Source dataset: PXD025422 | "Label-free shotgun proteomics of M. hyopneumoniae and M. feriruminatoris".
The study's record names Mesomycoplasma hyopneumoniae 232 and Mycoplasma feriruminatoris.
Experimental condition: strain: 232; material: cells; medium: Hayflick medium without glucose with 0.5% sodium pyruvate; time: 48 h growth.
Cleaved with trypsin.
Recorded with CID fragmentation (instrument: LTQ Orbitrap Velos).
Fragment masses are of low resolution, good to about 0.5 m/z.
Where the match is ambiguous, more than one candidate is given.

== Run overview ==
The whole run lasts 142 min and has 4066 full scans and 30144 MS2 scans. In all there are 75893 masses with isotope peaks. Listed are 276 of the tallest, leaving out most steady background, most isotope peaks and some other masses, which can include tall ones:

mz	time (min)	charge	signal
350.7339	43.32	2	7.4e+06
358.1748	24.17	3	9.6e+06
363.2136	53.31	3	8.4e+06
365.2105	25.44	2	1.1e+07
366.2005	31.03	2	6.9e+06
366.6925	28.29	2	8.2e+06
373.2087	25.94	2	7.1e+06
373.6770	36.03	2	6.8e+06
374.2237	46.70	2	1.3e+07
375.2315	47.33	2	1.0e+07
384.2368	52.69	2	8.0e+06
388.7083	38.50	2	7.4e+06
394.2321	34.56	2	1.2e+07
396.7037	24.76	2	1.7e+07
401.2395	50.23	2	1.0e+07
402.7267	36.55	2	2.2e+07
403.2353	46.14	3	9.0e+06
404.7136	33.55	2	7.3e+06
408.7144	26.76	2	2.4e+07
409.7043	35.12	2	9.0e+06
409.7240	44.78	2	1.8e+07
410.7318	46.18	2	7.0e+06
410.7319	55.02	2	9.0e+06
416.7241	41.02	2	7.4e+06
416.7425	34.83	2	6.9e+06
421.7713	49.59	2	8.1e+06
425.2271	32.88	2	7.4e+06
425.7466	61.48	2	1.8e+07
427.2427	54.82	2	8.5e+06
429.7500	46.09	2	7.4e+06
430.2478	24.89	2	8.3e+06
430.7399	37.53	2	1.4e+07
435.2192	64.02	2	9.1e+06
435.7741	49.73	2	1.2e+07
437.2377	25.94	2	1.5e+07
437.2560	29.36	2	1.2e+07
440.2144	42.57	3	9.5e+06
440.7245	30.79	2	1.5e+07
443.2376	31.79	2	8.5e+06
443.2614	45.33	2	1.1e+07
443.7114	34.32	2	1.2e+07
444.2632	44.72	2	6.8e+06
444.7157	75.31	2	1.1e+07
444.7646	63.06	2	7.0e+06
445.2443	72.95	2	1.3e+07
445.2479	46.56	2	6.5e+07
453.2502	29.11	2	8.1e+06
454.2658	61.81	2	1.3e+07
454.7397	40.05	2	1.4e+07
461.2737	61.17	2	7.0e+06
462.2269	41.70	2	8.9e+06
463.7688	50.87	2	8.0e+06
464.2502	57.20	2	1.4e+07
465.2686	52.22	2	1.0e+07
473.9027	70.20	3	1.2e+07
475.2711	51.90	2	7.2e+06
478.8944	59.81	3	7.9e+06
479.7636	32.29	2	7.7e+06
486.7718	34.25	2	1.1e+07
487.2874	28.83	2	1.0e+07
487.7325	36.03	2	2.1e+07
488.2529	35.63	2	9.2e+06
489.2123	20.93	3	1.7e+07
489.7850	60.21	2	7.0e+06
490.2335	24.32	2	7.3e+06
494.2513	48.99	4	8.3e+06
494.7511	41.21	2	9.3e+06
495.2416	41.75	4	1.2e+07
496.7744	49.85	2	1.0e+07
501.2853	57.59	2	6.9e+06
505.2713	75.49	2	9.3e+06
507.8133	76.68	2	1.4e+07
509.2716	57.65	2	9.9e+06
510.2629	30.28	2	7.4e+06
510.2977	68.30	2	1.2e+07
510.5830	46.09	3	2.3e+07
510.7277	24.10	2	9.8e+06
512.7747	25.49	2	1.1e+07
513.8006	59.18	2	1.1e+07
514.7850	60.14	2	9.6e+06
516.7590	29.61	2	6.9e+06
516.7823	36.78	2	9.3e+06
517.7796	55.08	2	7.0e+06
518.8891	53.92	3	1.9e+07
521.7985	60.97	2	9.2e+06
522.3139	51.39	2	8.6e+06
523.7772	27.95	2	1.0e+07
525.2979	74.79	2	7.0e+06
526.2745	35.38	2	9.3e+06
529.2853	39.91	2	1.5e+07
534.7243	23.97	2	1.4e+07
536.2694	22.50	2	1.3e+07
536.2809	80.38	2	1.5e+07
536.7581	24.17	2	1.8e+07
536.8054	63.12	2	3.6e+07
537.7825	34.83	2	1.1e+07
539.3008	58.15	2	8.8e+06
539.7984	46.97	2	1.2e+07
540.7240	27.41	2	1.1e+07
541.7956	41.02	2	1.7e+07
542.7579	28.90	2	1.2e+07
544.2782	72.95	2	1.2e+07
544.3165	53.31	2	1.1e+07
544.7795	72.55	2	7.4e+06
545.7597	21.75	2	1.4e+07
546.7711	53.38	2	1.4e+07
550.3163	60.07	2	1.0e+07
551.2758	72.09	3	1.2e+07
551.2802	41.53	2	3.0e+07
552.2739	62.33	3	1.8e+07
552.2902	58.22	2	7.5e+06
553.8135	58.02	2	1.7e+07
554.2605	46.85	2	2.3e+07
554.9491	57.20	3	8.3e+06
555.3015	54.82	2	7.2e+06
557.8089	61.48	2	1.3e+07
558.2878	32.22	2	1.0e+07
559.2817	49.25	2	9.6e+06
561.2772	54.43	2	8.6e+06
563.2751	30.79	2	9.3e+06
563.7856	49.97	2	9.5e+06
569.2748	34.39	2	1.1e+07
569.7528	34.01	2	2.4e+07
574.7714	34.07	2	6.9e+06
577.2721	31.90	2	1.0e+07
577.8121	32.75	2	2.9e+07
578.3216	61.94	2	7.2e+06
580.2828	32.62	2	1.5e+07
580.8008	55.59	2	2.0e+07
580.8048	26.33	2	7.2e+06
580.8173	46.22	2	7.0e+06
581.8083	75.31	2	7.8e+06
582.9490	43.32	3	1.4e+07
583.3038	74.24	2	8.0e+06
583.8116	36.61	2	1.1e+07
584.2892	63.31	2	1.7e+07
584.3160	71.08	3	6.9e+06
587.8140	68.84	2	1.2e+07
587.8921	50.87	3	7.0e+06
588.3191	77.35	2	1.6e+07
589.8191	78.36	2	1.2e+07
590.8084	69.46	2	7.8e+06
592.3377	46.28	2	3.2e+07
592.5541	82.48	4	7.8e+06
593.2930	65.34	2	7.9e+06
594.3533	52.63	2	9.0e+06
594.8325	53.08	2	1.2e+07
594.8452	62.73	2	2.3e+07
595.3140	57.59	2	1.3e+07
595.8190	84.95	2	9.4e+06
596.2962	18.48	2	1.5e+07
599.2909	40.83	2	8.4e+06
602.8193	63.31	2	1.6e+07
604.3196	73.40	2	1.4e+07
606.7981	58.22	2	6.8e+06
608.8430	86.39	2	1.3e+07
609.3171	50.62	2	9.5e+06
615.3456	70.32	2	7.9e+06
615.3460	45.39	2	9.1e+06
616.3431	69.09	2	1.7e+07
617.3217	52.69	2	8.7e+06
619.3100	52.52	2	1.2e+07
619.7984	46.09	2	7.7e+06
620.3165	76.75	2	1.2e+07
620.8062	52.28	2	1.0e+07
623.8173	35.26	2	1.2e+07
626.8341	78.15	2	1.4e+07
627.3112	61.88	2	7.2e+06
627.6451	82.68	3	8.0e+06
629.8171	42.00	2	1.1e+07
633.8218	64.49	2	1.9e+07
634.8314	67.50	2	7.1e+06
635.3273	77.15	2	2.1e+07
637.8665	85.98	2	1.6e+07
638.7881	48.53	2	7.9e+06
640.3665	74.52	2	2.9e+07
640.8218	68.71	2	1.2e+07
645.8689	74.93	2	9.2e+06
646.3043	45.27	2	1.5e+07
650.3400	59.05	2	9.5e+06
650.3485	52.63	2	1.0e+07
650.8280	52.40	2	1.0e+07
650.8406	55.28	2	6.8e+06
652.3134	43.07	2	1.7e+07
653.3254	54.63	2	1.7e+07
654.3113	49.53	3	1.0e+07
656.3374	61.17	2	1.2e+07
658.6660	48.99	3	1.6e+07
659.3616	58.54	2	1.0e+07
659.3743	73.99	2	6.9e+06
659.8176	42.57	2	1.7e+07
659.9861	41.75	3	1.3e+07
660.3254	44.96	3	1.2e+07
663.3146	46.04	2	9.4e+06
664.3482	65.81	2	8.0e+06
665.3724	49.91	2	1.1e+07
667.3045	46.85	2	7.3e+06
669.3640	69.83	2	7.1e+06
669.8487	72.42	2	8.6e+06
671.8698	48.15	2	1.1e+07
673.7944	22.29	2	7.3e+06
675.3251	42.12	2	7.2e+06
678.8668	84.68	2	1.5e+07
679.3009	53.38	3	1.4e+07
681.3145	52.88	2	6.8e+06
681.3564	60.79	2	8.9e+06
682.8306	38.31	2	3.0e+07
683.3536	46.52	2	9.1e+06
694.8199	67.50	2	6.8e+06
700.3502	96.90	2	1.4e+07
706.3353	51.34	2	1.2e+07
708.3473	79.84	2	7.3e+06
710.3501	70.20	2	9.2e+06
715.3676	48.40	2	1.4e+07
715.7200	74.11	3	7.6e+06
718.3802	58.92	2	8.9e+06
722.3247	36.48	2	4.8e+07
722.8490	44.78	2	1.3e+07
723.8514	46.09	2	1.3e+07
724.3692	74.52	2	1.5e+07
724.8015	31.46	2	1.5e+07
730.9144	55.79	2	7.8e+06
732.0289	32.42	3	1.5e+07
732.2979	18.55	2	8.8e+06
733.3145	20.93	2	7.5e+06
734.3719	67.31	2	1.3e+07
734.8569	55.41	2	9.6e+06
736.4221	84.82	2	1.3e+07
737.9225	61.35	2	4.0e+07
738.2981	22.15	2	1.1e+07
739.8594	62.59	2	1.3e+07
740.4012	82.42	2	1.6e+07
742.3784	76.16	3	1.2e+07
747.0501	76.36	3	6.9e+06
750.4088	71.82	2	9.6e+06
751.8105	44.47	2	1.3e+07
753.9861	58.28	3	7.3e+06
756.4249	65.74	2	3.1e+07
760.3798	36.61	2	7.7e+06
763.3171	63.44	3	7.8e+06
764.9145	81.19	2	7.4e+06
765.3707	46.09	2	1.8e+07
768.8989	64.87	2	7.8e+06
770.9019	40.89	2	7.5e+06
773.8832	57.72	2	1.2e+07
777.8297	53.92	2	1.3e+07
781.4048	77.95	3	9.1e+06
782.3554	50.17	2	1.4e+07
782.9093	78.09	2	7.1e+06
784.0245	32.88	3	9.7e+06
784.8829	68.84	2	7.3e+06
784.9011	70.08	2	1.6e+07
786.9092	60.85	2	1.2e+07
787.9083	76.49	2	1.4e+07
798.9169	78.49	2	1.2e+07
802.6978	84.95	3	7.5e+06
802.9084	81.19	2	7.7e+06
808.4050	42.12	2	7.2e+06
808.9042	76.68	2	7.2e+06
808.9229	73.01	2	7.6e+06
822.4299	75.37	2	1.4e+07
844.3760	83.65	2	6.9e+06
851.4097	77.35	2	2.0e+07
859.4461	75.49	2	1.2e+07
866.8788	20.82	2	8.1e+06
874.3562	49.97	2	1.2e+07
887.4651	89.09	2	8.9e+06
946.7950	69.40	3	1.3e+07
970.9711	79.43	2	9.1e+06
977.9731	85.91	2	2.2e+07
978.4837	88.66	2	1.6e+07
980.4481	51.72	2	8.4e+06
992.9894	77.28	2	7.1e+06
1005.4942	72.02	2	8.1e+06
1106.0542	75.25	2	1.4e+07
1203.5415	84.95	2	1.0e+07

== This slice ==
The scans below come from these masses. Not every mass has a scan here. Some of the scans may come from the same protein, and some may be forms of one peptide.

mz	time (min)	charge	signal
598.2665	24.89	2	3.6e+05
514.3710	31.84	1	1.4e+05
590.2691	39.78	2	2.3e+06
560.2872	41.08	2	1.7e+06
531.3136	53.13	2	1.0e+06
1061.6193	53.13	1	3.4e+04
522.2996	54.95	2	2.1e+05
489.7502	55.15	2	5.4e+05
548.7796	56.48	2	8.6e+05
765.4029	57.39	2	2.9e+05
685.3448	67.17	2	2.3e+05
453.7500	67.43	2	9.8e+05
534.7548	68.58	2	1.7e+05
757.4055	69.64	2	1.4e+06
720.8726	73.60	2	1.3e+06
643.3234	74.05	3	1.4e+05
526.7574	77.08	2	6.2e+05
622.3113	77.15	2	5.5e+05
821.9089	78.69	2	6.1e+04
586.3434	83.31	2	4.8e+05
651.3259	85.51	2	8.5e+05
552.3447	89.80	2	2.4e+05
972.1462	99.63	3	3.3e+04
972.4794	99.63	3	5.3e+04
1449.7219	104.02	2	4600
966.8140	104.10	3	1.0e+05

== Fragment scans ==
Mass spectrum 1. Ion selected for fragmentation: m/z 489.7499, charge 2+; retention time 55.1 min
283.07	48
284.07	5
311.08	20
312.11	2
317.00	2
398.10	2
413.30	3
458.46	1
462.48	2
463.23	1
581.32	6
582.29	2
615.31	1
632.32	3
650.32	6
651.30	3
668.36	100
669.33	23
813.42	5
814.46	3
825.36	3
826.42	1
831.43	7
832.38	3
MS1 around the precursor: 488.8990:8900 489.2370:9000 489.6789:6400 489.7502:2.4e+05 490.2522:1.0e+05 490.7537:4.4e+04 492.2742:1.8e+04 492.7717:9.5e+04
Proposed peptides:
1. FYSTYGLK - 99%
Source protein: Ribonucleoside-diphosphate reductase (nrdE, Q601P3, Mesomycoplasma hyopneumoniae)
Assignments:
y6	668.36
a2	283.07
y6 M+1	669.33
b2	311.08
y7	831.43
y6-H2O	650.32
y5	581.32
y7-H2O	813.42
b7	832.38
b3	398.10
y5 M+1	582.29
y4-NH3	463.23

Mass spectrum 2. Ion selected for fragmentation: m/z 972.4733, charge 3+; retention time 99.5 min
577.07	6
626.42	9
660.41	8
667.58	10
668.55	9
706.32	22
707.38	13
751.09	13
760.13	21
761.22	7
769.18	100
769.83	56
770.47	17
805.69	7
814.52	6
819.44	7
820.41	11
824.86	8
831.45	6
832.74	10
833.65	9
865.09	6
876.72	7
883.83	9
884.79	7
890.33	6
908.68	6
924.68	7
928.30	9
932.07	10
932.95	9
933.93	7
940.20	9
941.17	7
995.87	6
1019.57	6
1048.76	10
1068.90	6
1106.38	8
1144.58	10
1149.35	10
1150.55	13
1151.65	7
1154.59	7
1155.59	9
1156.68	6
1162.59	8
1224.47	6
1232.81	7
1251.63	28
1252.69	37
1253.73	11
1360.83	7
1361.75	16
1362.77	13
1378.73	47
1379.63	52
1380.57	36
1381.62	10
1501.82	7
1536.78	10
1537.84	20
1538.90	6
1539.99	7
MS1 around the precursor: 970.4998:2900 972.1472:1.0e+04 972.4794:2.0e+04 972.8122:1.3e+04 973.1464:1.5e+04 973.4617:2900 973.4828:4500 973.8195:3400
Proposed peptides:
1. VVM[+15.9949]SNLC[+57.0215]SEITQ[+0.9840]PSTPSTFLPDLSFK - 55%
2. VVM[+15.9949]SN[+0.9840]LC[+57.0215]SEITQPSTPSTFLPDLSFK - 20%
3. none of these - 25%
Source protein: Ribonucleoside-diphosphate reductase (nrdE, Q601P3, Mesomycoplasma hyopneumoniae), if the peptide is right
Assignments for the first candidate:
y14^2+	769.18
b12	1379.63
b12 M+1	1380.57
y11	1251.63
y6	706.32
y6 M+1	707.38
b7	820.41
y19^2+	1048.76
y14	1536.78
y16^2+	883.83
y11^2+	626.42
b6	660.41
y10	1154.59
y7	819.44
b8-NH3	890.33

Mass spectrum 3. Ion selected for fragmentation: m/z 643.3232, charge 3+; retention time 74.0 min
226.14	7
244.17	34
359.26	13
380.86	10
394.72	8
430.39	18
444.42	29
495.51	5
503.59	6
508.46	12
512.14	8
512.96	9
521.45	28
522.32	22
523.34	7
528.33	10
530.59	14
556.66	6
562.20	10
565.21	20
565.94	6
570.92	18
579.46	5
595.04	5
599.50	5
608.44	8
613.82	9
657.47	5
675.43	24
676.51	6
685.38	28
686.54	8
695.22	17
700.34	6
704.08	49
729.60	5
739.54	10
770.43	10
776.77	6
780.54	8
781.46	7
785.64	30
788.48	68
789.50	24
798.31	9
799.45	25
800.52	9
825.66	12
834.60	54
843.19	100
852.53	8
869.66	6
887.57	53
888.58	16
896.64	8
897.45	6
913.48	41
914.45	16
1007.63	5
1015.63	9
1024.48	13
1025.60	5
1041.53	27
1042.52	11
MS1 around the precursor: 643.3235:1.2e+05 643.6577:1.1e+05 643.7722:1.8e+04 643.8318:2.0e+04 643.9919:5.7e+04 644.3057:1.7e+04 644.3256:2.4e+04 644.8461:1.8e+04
Proposed peptides:
1. ERIEFLVQNNYYDPK - 99%
Source protein: Ribonucleoside-diphosphate reductase (nrdE, Q601P3, Mesomycoplasma hyopneumoniae)
Assignments:
b13^2+	843.19
b6	788.48
b7	887.57
b11^2+	704.08
y7	913.48
y2	244.17
b12^2+	785.64
b7^2+	444.42
y8^2+	521.45
y5	685.38
y8	1041.53
y6	799.45
b6 M+1	789.50
b5	675.43
y4	522.32
y9^2+	570.92
b7 M+1	888.58
y7 M+1	914.45
y8-NH3	1024.48
y3	359.26
b8^2+	508.46
y8 M+1	1042.52
b4	528.33
b6-H2O	770.43
b8	1015.63
y6 M+1	800.52
b6^2+	394.72
y5 M+1	686.54
y4 M+1	523.34
y2-H2O	226.14
b5 M+1	676.51
y8-NH3 M+1	1025.60
b5-H2O	657.47

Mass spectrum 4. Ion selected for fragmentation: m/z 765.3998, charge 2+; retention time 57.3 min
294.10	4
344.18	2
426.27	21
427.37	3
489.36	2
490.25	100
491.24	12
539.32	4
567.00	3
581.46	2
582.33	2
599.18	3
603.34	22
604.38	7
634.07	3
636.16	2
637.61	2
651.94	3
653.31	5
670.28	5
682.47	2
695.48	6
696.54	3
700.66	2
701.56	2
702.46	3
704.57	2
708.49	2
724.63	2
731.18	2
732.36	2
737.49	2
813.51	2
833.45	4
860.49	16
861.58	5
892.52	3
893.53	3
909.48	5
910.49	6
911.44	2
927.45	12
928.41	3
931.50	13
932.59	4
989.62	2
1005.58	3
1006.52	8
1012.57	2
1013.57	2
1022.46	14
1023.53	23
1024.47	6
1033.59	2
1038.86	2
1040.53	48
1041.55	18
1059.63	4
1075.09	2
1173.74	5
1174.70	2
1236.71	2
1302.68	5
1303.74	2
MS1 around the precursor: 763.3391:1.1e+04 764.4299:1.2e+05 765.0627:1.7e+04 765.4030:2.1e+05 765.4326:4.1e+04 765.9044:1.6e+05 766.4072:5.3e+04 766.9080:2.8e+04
Proposed peptides:
1. NIENQATGVIPVM[+15.9949]K - 99%
Source protein: Ribonucleoside-diphosphate reductase (nrdE, Q601P3, Mesomycoplasma hyopneumoniae)
Assignments:
y4	490.25
b10	1040.53
b10-NH3	1023.53
y5	603.34
y8	860.49
b10-H2O	1022.46
y9	931.50
y4 M+1	491.24
b9	927.45
y5 M+1	604.38
b10-NH3 M+1	1024.47
b9-NH3	910.49
y11	1173.74
b6	670.28
y12	1302.68
y8 M+1	861.58
b9-H2O	909.48
b6-NH3	653.31
y9 M+1	932.59
y2	294.10
y10	1059.63
b9 M+1	928.41
y6	702.46
y12^2+	651.94
b5	599.18
y11 M+1	1174.70
y12 M+1	1303.74
y13^2+	708.49
b9-NH3 M+1	911.44
b12	1236.71
b5-NH3	582.33

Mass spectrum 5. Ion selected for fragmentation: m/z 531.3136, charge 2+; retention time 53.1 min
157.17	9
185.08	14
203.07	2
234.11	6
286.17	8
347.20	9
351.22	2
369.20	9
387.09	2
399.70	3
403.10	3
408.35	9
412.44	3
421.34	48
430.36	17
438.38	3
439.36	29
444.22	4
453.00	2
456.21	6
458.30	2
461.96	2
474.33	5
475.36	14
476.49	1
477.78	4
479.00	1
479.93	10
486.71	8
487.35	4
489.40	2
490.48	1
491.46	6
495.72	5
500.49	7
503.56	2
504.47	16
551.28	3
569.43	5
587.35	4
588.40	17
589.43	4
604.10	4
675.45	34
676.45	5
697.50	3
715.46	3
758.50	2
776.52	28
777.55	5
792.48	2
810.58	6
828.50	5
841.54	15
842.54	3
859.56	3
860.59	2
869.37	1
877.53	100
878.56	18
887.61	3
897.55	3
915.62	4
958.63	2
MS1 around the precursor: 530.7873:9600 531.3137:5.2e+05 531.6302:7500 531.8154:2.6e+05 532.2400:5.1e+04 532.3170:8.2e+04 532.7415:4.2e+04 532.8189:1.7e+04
Proposed peptides:
1. AITTSLQLSK - 99%
Source protein: Ribonucleoside-diphosphate reductase (nrdE, Q601P3, Mesomycoplasma hyopneumoniae)
Assignments:
y8	877.53
y6	675.45
y8^2+	439.36
y7	776.52
y8 M+1	878.56
y5	588.40
y8-H2O^2+	430.36
y4	475.36
b2	185.08
a2	157.17
b4-H2O	369.20
y3	347.20
b3	286.17
y2	234.11
b5-H2O	456.21
b8-H2O	810.58
b6-H2O	569.43
y6 M+1	676.45
b5	474.33
b8	828.50
y7 M+1	777.55
b6	587.35
y5 M+1	589.43
b9	915.62
b9-H2O	897.55
y8-H2O	859.56
b7	715.46
b7-H2O	697.50
y7-H2O	758.50
y4 M+1	476.49

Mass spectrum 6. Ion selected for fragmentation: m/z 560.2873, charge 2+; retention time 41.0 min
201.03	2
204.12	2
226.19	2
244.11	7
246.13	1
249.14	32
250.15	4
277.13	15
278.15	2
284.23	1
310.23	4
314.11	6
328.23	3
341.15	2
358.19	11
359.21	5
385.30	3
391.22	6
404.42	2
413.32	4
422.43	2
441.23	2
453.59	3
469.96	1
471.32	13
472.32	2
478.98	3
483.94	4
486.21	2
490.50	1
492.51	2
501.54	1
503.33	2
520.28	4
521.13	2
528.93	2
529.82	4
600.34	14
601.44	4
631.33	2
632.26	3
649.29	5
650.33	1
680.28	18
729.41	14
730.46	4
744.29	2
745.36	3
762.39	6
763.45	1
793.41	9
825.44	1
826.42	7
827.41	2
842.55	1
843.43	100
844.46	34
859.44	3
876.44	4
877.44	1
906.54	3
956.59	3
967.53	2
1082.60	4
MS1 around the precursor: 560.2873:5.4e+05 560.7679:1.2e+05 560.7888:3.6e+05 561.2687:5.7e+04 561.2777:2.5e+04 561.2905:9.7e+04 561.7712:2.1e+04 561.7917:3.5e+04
Proposed peptides:
1. YINEEINPK - 99%
Source protein: Ribonucleoside-diphosphate reductase (nrdE, Q601P3, Mesomycoplasma hyopneumoniae)
Assignments:
y7	843.43
y7 M+1	844.46
a2	249.14
b2	277.13
y6	729.41
y5	600.34
y4	471.32
y3	358.19
y2	244.11
y7-NH3	826.42
b6	762.39
b3	391.22
b5	649.29
b4	520.28
y6 M+1	730.46
y5 M+1	601.44
b7	876.44
b6-NH3	745.36
b7-NH3	859.44
b5-NH3	632.26
y2-H2O	226.19
y4 M+1	472.32
y3-NH3	341.15
y7-NH3 M+1	827.41
b5-H2O	631.33
b4 M+1	521.13
b7 M+1	877.44
b6 M+1	763.45
b5 M+1	650.33

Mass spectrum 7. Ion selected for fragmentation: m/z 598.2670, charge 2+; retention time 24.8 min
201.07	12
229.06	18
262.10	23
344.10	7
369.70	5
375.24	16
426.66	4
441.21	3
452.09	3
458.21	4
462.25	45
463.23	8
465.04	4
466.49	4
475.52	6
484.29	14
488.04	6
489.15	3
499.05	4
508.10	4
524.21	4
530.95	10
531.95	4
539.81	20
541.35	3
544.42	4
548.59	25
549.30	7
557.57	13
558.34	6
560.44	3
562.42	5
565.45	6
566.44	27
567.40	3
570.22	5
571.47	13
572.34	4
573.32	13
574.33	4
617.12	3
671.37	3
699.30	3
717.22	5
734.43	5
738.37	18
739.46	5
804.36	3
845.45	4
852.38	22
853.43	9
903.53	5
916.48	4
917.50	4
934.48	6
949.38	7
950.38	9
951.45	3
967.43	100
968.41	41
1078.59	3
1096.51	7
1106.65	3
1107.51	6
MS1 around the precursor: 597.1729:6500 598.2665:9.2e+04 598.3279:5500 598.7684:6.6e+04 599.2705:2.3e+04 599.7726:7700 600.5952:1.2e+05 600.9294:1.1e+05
Proposed peptides:
1. VEDNM[+15.9949]ESISR - 99%
Source protein: Ribonucleoside-diphosphate reductase (nrdE, Q601P3, Mesomycoplasma hyopneumoniae)
Assignments:
y8	967.43
y4	462.25
y8 M+1	968.41
y9^2+	548.59
y2	262.10
y7	852.38
y9-H2O^2+	539.81
y6	738.37
b2	229.06
y3	375.24
y8^2+	484.29
y5-H2O	573.32
a2	201.07
y8-NH3	950.38
y7 M+1	853.43
y4 M+1	463.23
y9	1096.51
b3	344.10
y8-H2O	949.38
b8	934.48
y6 M+1	739.46
b6-NH3	717.22
y6^2+	369.70
y7^2+	426.66
b4	458.21
b7-NH3	804.36
y8-NH3 M+1	951.45
b4-NH3	441.21

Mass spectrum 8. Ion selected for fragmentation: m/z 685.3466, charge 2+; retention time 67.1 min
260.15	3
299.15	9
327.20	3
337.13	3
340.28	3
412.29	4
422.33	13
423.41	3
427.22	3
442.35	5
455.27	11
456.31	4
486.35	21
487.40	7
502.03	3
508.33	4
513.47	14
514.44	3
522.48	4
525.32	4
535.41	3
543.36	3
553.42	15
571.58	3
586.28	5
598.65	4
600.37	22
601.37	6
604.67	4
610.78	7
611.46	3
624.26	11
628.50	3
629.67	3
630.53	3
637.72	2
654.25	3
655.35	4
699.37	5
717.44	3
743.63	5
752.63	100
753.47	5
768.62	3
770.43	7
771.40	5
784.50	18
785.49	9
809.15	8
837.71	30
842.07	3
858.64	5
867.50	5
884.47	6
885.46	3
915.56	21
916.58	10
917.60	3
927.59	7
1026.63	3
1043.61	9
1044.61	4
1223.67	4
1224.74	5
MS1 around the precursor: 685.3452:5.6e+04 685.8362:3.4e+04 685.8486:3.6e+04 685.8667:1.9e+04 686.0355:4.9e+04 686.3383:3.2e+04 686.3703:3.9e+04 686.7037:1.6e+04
Proposed peptides:
1. YYQMLANPEIK - 99%
Source protein: Ribonucleoside-diphosphate reductase (nrdE, Q601P3, Mesomycoplasma hyopneumoniae)
Assignments:
y5	600.37
y8	915.56
y4	486.35
y7	784.50
y9-H2O^2+	513.47
b3	455.27
y8 M+1	916.58
a2	299.15
y7 M+1	785.49
y9	1043.61
b6	770.43
y4 M+1	487.40
y5 M+1	601.37
b7	884.47
b4	586.28
b7-NH3	867.50
b5	699.37
b6 M+1	771.40
y9^2+	522.48
b10	1223.67
y9 M+1	1044.61
b3 M+1	456.31
b2	327.20
b7 M+1	885.46
y9-NH3	1026.63
y2	260.15
a3	427.22

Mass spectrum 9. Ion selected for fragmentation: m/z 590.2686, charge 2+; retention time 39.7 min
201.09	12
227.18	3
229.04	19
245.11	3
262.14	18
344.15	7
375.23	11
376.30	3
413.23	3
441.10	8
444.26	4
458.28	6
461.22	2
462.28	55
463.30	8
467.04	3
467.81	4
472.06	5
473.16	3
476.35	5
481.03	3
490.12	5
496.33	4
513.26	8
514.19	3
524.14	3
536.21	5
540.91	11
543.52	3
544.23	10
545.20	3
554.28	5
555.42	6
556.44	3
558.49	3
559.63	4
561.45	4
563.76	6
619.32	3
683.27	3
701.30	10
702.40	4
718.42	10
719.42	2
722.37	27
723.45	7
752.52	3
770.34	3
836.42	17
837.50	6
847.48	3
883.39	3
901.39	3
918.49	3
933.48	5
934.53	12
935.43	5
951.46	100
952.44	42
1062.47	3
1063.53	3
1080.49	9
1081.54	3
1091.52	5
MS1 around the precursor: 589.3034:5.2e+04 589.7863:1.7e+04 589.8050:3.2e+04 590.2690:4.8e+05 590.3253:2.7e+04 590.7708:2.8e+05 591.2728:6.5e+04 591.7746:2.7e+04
Relative to scan 7, this peptide measures about 16.00 Da lighter. The peaks in common include that scan's b2, b3, b4, y2, y3 and y4. Moved by the same mass: that scan's b8 to 918.49, y6 to 722.37, y7 to 836.42, y8 to 951.46, y9 to 1080.49.
Proposed peptides:
1. VEDNMESISR - 99%
Source protein: Ribonucleoside-diphosphate reductase (nrdE, Q601P3, Mesomycoplasma hyopneumoniae)
Assignments:
y8	951.46
y4	462.28
y8 M+1	952.44
y6	722.37
b2	229.04
y2	262.14
y7	836.42
a2	201.09
y9^2+	540.91
y3	375.23
b6	718.42
b6-NH3	701.30
y9	1080.49
y4 M+1	463.30
b4-NH3	441.10
b3	344.15
y6 M+1	723.45
b4	458.28
y7 M+1	837.50
y8-H2O	933.48
b6-NH3 M+1	702.40
y4-H2O	444.26
b8	918.49
y2-NH3	245.11
y9-NH3	1063.53
y9-H2O	1062.47
b8-NH3	901.39
y3 M+1	376.30
y9 M+1	1081.54
b6 M+1	719.42

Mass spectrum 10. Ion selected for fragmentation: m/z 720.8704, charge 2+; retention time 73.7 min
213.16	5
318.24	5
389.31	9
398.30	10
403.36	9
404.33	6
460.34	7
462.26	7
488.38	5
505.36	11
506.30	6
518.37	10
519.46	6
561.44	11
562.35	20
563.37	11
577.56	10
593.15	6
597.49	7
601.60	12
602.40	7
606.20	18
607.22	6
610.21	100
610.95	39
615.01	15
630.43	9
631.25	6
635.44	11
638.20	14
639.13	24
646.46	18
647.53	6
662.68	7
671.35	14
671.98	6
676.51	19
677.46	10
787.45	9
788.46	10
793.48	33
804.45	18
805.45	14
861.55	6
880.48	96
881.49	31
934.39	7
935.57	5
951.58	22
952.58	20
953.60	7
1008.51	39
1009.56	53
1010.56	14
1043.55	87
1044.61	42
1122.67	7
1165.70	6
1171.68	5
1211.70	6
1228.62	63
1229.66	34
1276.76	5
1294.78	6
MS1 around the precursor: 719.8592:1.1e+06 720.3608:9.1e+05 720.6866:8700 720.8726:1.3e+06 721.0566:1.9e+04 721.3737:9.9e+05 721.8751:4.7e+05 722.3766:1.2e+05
Proposed peptides:
1. VLGQYSFQELEK - 99%
Source protein: Ribonucleoside-diphosphate reductase (nrdE, Q601P3, Mesomycoplasma hyopneumoniae)
Assignments:
y7	880.48
y8	1043.55
y10	1228.62
y8 M+1	1044.61
y10 M+1	1229.66
y6	793.48
y7 M+1	881.49
y5	646.46
y10^2+	615.01
y11^2+	671.35
b5	561.44
y9-H2O^2+	577.56
b4	398.30
y4	518.37
b6-H2O	630.43
y3	389.31
b11	1294.78
b10	1165.70
y10-NH3	1211.70
y5 M+1	647.53
b11-H2O	1276.76
y9	1171.68
b2	213.16

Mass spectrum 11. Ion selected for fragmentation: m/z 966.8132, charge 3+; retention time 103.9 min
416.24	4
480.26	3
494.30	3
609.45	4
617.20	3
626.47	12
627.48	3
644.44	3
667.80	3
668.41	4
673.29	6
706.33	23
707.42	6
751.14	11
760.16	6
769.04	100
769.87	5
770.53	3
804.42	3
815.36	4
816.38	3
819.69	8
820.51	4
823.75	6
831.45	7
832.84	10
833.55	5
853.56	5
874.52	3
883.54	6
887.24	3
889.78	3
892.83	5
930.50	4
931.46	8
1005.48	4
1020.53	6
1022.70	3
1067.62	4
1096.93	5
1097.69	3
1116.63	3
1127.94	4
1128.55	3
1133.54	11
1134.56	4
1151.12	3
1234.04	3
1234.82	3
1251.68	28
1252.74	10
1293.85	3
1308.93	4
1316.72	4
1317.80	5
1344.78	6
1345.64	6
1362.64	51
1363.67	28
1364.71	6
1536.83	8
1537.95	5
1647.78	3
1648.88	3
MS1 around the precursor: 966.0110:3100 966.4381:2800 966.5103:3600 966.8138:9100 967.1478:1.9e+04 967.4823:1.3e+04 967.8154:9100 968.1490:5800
Proposed peptides:
1. VVMSNLC[+57.0215]SEITQPSTPSTFLPDLSFK - 90%
Source protein: Ribonucleoside-diphosphate reductase (nrdE, Q601P3, Mesomycoplasma hyopneumoniae)
Assignments:
y14^2+	769.04
b12	1362.64
b12 M+1	1363.67
y11	1251.68
y6	706.33
y11^2+	626.47
b10	1133.54
y11 M+1	1252.74
y15^2+	832.84
y17-NH3^2+ or y17-H2O^2+	931.46
y14	1536.83
y16^2+	883.54
b9	1020.53
y6 M+1	707.42
y14 M+1	1537.95
b10 M+1	1134.56
b15-H2O^2+	815.36
y5	609.45
y9	1067.62
y4	494.30
b15	1647.78
b6	644.44
b7	804.42
b15 M+1	1648.88

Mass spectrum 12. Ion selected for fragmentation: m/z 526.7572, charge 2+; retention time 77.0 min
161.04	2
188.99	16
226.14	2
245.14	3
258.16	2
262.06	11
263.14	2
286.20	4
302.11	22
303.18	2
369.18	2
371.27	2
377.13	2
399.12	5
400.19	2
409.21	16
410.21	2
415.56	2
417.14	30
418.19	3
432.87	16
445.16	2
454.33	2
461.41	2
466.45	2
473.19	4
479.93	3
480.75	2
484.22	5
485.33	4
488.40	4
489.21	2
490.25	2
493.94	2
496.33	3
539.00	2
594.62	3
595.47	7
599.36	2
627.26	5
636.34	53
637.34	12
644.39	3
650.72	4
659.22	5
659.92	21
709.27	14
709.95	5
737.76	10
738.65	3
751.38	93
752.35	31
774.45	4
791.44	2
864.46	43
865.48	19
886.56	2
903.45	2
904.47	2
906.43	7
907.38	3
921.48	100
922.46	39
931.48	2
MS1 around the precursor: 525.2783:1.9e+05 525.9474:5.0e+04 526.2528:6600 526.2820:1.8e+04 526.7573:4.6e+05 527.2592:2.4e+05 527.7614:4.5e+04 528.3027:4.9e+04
Proposed peptides:
1. MGLDLNFDK - 99%
Source protein: Ribonucleoside-diphosphate reductase (nrdE, Q601P3, Mesomycoplasma hyopneumoniae)
Assignments:
y8	921.48
y6	751.38
y5	636.34
y7	864.46
y8 M+1	922.46
y6 M+1	752.35
b4	417.14
b3	302.11
y7 M+1	865.48
b2	188.99
y7^2+	432.87
y3	409.21
y5 M+1	637.34
y2	262.06
b8	906.43
b4-H2O	399.12
b6-NH3	627.26
b7-NH3	774.45
b4 M+1	418.19
b8 M+1	907.38
y2-NH3	245.14
b6	644.39
y8-NH3	904.47
y3 M+1	410.21
a2	161.04

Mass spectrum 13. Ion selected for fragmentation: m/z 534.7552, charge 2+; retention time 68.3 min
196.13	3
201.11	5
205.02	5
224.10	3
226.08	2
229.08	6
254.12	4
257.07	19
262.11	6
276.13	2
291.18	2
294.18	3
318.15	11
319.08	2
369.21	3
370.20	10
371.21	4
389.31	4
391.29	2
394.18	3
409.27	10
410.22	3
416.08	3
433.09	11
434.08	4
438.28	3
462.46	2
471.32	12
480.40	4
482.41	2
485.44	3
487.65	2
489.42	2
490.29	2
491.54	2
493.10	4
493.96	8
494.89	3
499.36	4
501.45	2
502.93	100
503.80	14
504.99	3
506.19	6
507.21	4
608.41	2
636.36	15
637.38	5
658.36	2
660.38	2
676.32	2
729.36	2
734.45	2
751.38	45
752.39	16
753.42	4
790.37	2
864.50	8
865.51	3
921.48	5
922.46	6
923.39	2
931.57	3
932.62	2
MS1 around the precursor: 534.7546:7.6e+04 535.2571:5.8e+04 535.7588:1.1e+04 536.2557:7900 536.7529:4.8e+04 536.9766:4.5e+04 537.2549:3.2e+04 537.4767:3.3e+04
Relative to scan 12, this peptide measures about 16.00 Da heavier. The peaks in common include that scan's y2, y3, y5, y6, y7 and y8. Shifted by that mass: that scan's b2 to 205.02, b3 to 318.15, b4 to 433.09, b6 to 660.38, b8 to 922.46.
Proposed peptides:
1. M[+15.9949]GLDLNFDK - 99%
Source protein: Ribonucleoside-diphosphate reductase (nrdE, Q601P3, Mesomycoplasma hyopneumoniae)
Assignments:
y6	751.38
y6 M+1	752.39
y5	636.36
b3	318.15
b4	433.09
y3	409.27
y7	864.50
y4-NH3	506.19
y2	262.11
b8	922.46
y8	921.48
b2	205.02
y5 M+1	637.38
b4 M+1	434.08
y3 M+1	410.22
y7 M+1	865.51
b8 M+1	923.39
b6	660.38
y3-H2O	391.29
b7-NH3	790.37

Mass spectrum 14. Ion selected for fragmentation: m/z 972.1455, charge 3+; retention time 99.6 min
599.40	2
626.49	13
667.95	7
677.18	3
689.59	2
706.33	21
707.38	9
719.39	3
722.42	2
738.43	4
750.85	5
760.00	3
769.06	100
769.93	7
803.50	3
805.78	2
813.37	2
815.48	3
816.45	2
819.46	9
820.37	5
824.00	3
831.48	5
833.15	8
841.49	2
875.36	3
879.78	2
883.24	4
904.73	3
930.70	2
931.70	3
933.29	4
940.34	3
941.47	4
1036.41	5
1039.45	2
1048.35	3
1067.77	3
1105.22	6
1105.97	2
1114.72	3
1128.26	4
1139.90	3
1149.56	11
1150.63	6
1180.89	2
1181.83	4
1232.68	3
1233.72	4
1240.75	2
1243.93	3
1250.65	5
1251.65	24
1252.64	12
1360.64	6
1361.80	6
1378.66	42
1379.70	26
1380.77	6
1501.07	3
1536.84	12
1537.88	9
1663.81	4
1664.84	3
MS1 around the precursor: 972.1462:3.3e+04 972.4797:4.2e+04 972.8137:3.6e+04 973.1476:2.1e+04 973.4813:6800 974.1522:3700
Against scan 11, this peptide measures about 16.00 Da heavier. Recurring here: that scan's y6, y11, y11^2+, y14, y14^2+ and y15^2+. Moved by the same mass: that scan's b9 to 1036.41, b10 to 1149.56, b12 to 1378.66, b15 to 1663.81.
Proposed peptides:
1. VVM[+15.9949]SNLC[+57.0215]SEITQPSTPSTFLPDLSFK - 90%
Source protein: Ribonucleoside-diphosphate reductase (nrdE, Q601P3, Mesomycoplasma hyopneumoniae)
Assignments:
y14^2+	769.06
b12	1378.66
b12 M+1	1379.70
y11	1251.65
y6	706.33
y11^2+	626.49
y11 M+1	1252.64
y14	1536.84
b10	1149.56
y6 M+1	707.38
y7	819.46
y14 M+1	1537.88
y15^2+	833.15
b12-H2O	1360.64
b20^2+	1105.22
b10 M+1	1150.63
b9	1036.41
b11	1250.65
y20^2+	1128.26
b15	1663.81
b13^2+	738.43

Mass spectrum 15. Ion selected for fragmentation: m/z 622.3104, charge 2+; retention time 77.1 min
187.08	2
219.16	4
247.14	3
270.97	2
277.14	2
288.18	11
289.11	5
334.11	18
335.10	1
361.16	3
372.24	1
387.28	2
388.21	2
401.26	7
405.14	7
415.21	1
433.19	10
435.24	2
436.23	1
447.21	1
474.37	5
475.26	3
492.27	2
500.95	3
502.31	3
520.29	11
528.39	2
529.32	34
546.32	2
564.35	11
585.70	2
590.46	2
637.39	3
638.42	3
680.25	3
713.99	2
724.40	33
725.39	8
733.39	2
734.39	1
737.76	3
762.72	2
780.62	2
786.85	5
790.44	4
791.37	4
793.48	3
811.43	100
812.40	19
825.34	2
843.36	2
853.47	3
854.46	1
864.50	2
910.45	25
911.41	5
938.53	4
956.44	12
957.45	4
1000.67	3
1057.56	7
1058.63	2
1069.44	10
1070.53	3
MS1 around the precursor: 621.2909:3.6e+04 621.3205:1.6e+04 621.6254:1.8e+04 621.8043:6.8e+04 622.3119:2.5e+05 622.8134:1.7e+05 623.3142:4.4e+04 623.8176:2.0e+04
Proposed peptides:
1. GEFVSC[+57.0215]YLIR - 99%
Source protein: Ribonucleoside-diphosphate reductase (nrdE, Q601P3, Mesomycoplasma hyopneumoniae)
Assignments:
y6	811.43
y8^2+	529.32
y5	724.40
y7	910.45
y6 M+1	812.40
b3	334.11
b8	956.44
y2	288.18
y4	564.35
b5	520.29
b9	1069.44
b4	433.19
y5 M+1	725.39
a4	405.14
y8	1057.56
y3	401.26
y7 M+1	911.41
b8 M+1	957.45
b8-H2O	938.53
b9 M+1	1070.53
b6	680.25
y6-H2O	793.48
b5-H2O	502.31
b7	843.36
a5	492.27
y8 M+1	1058.63

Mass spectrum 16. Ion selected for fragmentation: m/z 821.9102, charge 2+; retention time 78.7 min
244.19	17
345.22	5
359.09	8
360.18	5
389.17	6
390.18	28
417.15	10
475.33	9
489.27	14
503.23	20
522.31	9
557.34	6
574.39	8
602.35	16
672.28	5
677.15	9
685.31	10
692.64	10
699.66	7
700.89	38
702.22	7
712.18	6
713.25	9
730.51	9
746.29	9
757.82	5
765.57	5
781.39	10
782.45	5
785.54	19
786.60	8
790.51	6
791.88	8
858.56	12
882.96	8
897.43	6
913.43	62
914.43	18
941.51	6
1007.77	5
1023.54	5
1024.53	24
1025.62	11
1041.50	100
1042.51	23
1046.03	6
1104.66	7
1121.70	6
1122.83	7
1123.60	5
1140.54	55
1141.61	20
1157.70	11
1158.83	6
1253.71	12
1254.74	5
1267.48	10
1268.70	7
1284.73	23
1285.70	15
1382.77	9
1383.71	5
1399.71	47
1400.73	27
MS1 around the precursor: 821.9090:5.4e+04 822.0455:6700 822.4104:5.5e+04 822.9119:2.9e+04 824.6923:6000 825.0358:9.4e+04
Compared with scan 3, this peptide measures about 285.14 Da lighter. Recurring here: scan 3's y2, y3, y4, y5, y7 and y8. Shifted by that mass: scan 3's b5 to 390.18 (b3 here), b6 to 503.23 (b4 here), b7 to 602.35 (b5 here), b8 to 730.51 (b6 here).
Proposed peptides:
1. IEFLVQNNYYDPK - 99%
Source protein: Ribonucleoside-diphosphate reductase (nrdE, Q601P3, Mesomycoplasma hyopneumoniae)
Assignments:
y8	1041.50
y7	913.43
y9	1140.54
b11	1399.71
y11^2+	700.89
b3	390.18
y11	1400.73
y8-NH3	1024.53
b10	1284.73
y8 M+1	1042.51
y9 M+1	1141.61
b4	503.23
y7 M+1	914.43
y2	244.19
b5	602.35
b10 M+1	1285.70
y10	1253.71
y8-NH3 M+1	1025.62
y5	685.31
y6-H2O	781.39
a4	475.33
y11-H2O or b11-NH3	1382.77
y4	522.31
b6	730.51
a5	574.39
y3	359.09
b9-NH3	1104.66
b8-NH3	941.51
b9	1121.70
y10 M+1	1254.74
y8-H2O	1023.54
y12^2+	765.57

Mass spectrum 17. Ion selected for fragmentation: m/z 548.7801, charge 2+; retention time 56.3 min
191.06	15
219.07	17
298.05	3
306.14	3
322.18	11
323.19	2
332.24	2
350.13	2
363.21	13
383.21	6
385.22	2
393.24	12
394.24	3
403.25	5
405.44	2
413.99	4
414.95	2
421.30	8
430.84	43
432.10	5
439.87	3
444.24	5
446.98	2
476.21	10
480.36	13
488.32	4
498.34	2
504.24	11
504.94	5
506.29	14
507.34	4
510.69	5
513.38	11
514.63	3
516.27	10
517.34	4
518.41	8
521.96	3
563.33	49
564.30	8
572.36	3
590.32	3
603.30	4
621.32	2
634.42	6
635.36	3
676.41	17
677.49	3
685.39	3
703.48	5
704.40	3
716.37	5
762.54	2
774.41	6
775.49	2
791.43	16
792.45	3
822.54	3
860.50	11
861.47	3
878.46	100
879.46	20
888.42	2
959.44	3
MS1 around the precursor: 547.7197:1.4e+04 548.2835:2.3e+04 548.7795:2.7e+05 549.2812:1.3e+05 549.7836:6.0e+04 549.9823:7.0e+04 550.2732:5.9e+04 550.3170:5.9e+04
Proposed peptides:
1. AFSDISISEK - 99%
Source protein: Ribonucleoside-diphosphate reductase (nrdE, Q601P3, Mesomycoplasma hyopneumoniae)
Assignments:
y8	878.46
y5	563.33
y8-H2O^2+	430.84
y8 M+1	879.46
y6	676.41
b2	219.07
y7	791.43
a2	191.06
a5	506.29
y3	363.21
a4	393.24
y8-H2O	860.50
y9^2+	513.38
y9-H2O^2+	504.24
y4	476.21
b5-H2O	516.27
b4	421.30
y5 M+1	564.30
y7-NH3	774.41
b4-H2O	403.25
b7-H2O	716.37
b5-H2O M+1	517.34
b6-H2O	603.30
b3	306.14
y7 M+1	792.45
y6 M+1	677.49
b6	621.32
y7-NH3 M+1	775.49

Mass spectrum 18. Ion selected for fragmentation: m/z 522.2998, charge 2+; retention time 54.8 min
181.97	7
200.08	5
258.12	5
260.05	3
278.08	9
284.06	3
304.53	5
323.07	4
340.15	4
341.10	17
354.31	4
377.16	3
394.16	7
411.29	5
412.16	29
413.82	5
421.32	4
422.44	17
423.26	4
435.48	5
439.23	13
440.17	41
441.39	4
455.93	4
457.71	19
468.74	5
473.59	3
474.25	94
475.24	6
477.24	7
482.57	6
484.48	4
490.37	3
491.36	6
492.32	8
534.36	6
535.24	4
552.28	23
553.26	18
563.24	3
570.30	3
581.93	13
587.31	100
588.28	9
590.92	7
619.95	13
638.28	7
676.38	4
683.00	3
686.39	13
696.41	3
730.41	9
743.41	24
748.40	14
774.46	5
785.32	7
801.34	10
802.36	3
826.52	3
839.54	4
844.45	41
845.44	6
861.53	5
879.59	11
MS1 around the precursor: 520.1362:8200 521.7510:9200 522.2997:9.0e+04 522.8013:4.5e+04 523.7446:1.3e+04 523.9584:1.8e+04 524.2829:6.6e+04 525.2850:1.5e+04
Proposed peptides:
1. QATGVIPVMK - 99%
Source protein: Ribonucleoside-diphosphate reductase (nrdE, Q601P3, Mesomycoplasma hyopneumoniae)
Assignments:
y5	587.31
y4	474.25
b5-NH3	440.17
y8	844.45
y7	743.41
b6-H2O	552.28
b4-NH3	341.10
b8-H2O	748.40
b5-H2O	439.23
y6	686.39
y2	278.08
y5 M+1	588.28
b2-H2O	181.97
y8 M+1	845.44
y4 M+1	475.24
b2	200.08
b4-H2O	340.15
b3-NH3	284.06
y8-H2O	826.52
y3	377.16

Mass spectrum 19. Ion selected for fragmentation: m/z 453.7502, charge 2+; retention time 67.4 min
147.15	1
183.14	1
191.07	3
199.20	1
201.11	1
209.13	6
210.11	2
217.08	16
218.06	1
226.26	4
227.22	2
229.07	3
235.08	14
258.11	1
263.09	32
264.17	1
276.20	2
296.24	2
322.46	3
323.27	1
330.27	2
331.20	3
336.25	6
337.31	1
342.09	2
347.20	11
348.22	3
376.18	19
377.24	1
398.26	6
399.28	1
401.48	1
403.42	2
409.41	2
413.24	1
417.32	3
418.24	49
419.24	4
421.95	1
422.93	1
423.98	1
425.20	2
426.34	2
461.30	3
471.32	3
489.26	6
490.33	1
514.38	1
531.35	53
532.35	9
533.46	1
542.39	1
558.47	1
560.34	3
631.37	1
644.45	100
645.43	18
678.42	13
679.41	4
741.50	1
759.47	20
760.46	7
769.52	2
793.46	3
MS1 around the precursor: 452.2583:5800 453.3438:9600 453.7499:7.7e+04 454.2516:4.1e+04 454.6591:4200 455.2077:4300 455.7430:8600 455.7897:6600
Proposed peptides:
1. FDLLAAEK - 99%
Source protein: Ribonucleoside-diphosphate reductase (nrdE, Q601P3, Mesomycoplasma hyopneumoniae)
Assignments:
y6	644.45
y5	531.35
y4	418.24
b2	263.09
y7	759.47
b3	376.18
y6 M+1	645.43
a2	235.08
y3	347.20
y5 M+1	532.35
b4	489.26
y4 M+1	419.24
b5	560.34
a4	461.30
b4-H2O	471.32
b3 M+1	377.24
b4 M+1	490.33

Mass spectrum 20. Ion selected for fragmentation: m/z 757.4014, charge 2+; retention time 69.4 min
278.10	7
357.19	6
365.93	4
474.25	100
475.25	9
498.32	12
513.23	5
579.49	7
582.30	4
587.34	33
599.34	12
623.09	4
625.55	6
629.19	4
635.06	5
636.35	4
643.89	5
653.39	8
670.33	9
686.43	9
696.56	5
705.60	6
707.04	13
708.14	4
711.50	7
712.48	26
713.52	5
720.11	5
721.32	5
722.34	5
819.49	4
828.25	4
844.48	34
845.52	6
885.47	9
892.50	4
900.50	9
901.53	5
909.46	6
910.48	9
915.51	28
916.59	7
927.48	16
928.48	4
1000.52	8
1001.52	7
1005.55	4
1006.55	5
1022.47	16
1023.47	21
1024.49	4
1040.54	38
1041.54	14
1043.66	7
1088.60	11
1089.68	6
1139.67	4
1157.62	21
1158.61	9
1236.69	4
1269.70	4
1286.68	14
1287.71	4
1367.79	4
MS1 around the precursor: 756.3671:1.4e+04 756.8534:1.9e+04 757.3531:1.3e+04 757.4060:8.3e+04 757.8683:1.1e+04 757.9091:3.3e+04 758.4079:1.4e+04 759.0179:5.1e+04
Relative to scan 4, the neutral mass is about 16.00 Da lighter. The peaks in common include scan 4's b5, b6, b9, b10 and b12. Shifted by that mass: scan 4's y2 to 278.10, y4 to 474.25, y5 to 587.34, y6 to 686.43, y8 to 844.48.
Proposed peptides:
1. NIENQATGVIPVMK - 90%
Source protein: Ribonucleoside-diphosphate reductase (nrdE, Q601P3, Mesomycoplasma hyopneumoniae)
Assignments:
y4	474.25
b10	1040.54
y8	844.48
y5	587.34
y9	915.51
y11	1157.62
b10-NH3	1023.47
b9	927.48
b10-H2O	1022.47
y12	1286.68
b10 M+1	1041.54
b5	599.34
b9-NH3	910.48
y4 M+1	475.25
y6	686.43
b6	670.33
y11 M+1	1158.61
b6-NH3	653.39
y2	278.10
y10	1043.66
y9 M+1	916.59
y11^2+	579.49
b9-H2O	909.46
y8 M+1	845.52
b3	357.19
y12^2+	643.89
y11-H2O	1139.67
b10-NH3 M+1	1024.49
b9 M+1	928.48
y12 M+1	1287.71
b8	828.25
y12-NH3	1269.70
b13	1367.79
b5-NH3	582.30
b12	1236.69

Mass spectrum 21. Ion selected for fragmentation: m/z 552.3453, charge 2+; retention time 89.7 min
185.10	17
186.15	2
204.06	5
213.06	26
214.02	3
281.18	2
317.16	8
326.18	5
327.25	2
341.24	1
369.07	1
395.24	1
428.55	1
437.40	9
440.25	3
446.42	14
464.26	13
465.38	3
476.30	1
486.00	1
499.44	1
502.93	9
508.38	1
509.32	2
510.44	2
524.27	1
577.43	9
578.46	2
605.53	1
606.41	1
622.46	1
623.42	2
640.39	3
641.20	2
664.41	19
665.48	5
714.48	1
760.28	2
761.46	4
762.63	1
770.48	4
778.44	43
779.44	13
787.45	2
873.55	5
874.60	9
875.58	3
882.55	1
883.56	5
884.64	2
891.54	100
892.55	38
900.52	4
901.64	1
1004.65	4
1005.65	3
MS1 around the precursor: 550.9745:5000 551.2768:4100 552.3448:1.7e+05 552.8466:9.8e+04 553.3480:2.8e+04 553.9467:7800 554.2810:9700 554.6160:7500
Proposed peptides:
1. VLLNSLFLGK - 99%
Source protein: Ribonucleoside-diphosphate reductase (nrdE, Q601P3, Mesomycoplasma hyopneumoniae)
Assignments:
y8	891.54
y7	778.44
y8 M+1	892.55
b2	213.06
y6	664.41
a2	185.10
y8^2+	446.42
y7 M+1	779.44
y4	464.26
y9^2+	502.93
y5	577.43
y8-H2O^2+	437.40
y3	317.16
b8-NH3	883.56
b3	326.18
y6 M+1	665.48
y2	204.06
y8-H2O	873.55
y9	1004.65
b8	900.52
b7-NH3	770.48
y7-NH3	761.46
y9 M+1	1005.65
b6	640.39
b4	440.25
y4 M+1	465.38
y5 M+1	578.46
b7	787.45
b8-NH3 M+1	884.64
b6 M+1	641.20
y7-NH3 M+1	762.63
b8 M+1	901.64

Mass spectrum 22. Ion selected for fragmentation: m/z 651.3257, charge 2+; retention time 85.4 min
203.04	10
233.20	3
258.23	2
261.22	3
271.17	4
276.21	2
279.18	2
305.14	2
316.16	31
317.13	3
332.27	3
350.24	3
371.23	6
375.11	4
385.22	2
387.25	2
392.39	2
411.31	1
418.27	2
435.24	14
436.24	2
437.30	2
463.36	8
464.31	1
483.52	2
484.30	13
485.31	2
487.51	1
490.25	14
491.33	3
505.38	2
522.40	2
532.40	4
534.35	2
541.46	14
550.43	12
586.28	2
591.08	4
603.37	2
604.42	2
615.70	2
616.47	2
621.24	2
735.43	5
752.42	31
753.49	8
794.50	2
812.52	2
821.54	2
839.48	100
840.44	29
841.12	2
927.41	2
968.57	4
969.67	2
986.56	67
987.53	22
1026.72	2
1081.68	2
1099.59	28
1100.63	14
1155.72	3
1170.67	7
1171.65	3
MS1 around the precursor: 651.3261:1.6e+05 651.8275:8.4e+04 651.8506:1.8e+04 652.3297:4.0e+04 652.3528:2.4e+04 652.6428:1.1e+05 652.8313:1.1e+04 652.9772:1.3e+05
Proposed peptides:
1. MALFSVYDVEK - 99%
Source protein: Ribonucleoside-diphosphate reductase (nrdE, Q601P3, Mesomycoplasma hyopneumoniae)
Assignments:
y7	839.48
y8	986.56
y6	752.42
b3	316.16
y7 M+1	840.44
y9	1099.59
y8 M+1	987.53
a4	435.24
y4	490.25
y9 M+1	1100.63
y9-H2O^2+	541.46
y9^2+ or b5	550.43
b2	203.04
y6 M+1	753.49
b4	463.36
y10	1170.67
y6-NH3	735.43
y3	375.11
b5-H2O	532.40
y8-H2O	968.57
y10 M+1	1171.65
y4 M+1	491.33
b10	1155.72
b7-H2O	794.50
y2	276.21
b8	927.41
y8-H2O M+1	969.67
b4 M+1	464.31

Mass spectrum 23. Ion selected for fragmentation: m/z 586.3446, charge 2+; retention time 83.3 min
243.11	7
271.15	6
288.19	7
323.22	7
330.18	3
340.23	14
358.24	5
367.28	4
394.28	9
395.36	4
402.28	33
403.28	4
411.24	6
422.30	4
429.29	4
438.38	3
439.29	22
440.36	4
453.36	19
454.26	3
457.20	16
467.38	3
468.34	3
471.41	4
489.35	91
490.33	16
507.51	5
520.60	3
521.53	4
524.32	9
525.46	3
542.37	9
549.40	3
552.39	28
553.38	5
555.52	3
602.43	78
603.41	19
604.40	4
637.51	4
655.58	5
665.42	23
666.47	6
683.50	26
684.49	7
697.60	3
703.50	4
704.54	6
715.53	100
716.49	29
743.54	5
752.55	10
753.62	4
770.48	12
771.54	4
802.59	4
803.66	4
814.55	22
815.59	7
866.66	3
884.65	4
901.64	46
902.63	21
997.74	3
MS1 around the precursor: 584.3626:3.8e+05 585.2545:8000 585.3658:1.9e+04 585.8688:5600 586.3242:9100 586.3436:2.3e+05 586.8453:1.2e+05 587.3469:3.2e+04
Proposed peptides:
1. GGGVSVLLSNLR - 99%
Source protein: Ribonucleoside-diphosphate reductase (nrdE, Q601P3, Mesomycoplasma hyopneumoniae)
Assignments:
y6	715.53
y4	489.35
y5	602.43
y8	901.64
y3	402.28
y6 M+1	716.49
b7-H2O	552.39
b8	683.50
b8-H2O	665.42
b6-H2O	439.29
y7	814.55
y8 M+1	902.63
y5 M+1	603.41
b6	457.20
y4 M+1	490.33
b5-H2O	340.23
b9	770.48
b9-H2O	752.55
a7	542.37
y7 M+1	815.59
b8 M+1	684.49
y2	288.19
a4	243.11
b8-H2O M+1	666.47
b7-H2O M+1	553.38
b5	358.24
a6	429.29
b6-H2O M+1	440.36
y4-H2O	471.41
b9-H2O M+1	753.62
b9 M+1	771.54
y3 M+1	403.28
a5	330.18
b11	997.74

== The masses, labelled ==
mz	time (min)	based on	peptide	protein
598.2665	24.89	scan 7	VEDNM[+15.9949]ESISR	nrdE
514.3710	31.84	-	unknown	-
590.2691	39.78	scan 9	VEDNMESISR	nrdE
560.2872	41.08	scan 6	YINEEINPK	nrdE
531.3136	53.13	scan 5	AITTSLQLSK	nrdE
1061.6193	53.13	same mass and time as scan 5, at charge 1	AITTSLQLSK	nrdE
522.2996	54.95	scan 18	QATGVIPVMK	nrdE
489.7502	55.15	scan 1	FYSTYGLK	nrdE
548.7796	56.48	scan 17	AFSDISISEK	nrdE
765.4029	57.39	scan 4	NIENQATGVIPVM[+15.9949]K	nrdE
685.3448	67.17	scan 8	YYQMLANPEIK	nrdE
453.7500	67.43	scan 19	FDLLAAEK	nrdE
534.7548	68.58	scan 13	M[+15.9949]GLDLNFDK	nrdE
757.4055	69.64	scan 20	NIENQATGVIPVMK	nrdE
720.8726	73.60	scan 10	VLGQYSFQELEK	nrdE
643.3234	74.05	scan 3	ERIEFLVQNNYYDPK	nrdE
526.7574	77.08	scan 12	MGLDLNFDK	nrdE
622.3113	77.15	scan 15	GEFVSC[+57.0215]YLIR	nrdE
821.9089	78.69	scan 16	IEFLVQNNYYDPK	nrdE
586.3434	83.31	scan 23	GGGVSVLLSNLR	nrdE
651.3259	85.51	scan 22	MALFSVYDVEK	nrdE
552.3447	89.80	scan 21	VLLNSLFLGK	nrdE
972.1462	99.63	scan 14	VVM[+15.9949]SNLC[+57.0215]SEITQPSTPSTFLPDLSFK	nrdE
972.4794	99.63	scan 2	VVM[+15.9949]SNLC[+57.0215]SEITQ[+0.9840]PSTPSTFLPDLSFK (uncertain)	nrdE, if the peptide is right
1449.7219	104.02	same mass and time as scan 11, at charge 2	VVMSNLC[+57.0215]SEITQPSTPSTFLPDLSFK	nrdE
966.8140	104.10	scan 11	VVMSNLC[+57.0215]SEITQPSTPSTFLPDLSFK	nrdE

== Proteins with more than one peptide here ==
- Scans 1, 3, 4, 5, 6, 7, 8, 9, 10, 11, 12, 13, 14, 15, 16, 17, 18, 19, 20, 21, 22 and 23: 18 peptides of Ribonucleoside-diphosphate reductase (nrdE, Q601P3, Mesomycoplasma hyopneumoniae). These scans cover residues 4-12, 37-53, 62-88, 109-116, 131-140, 174-203, 205-216, 224-237, 307-317, 322-342 and 383-408 of its 720 residues. Scan 2 may belong here too.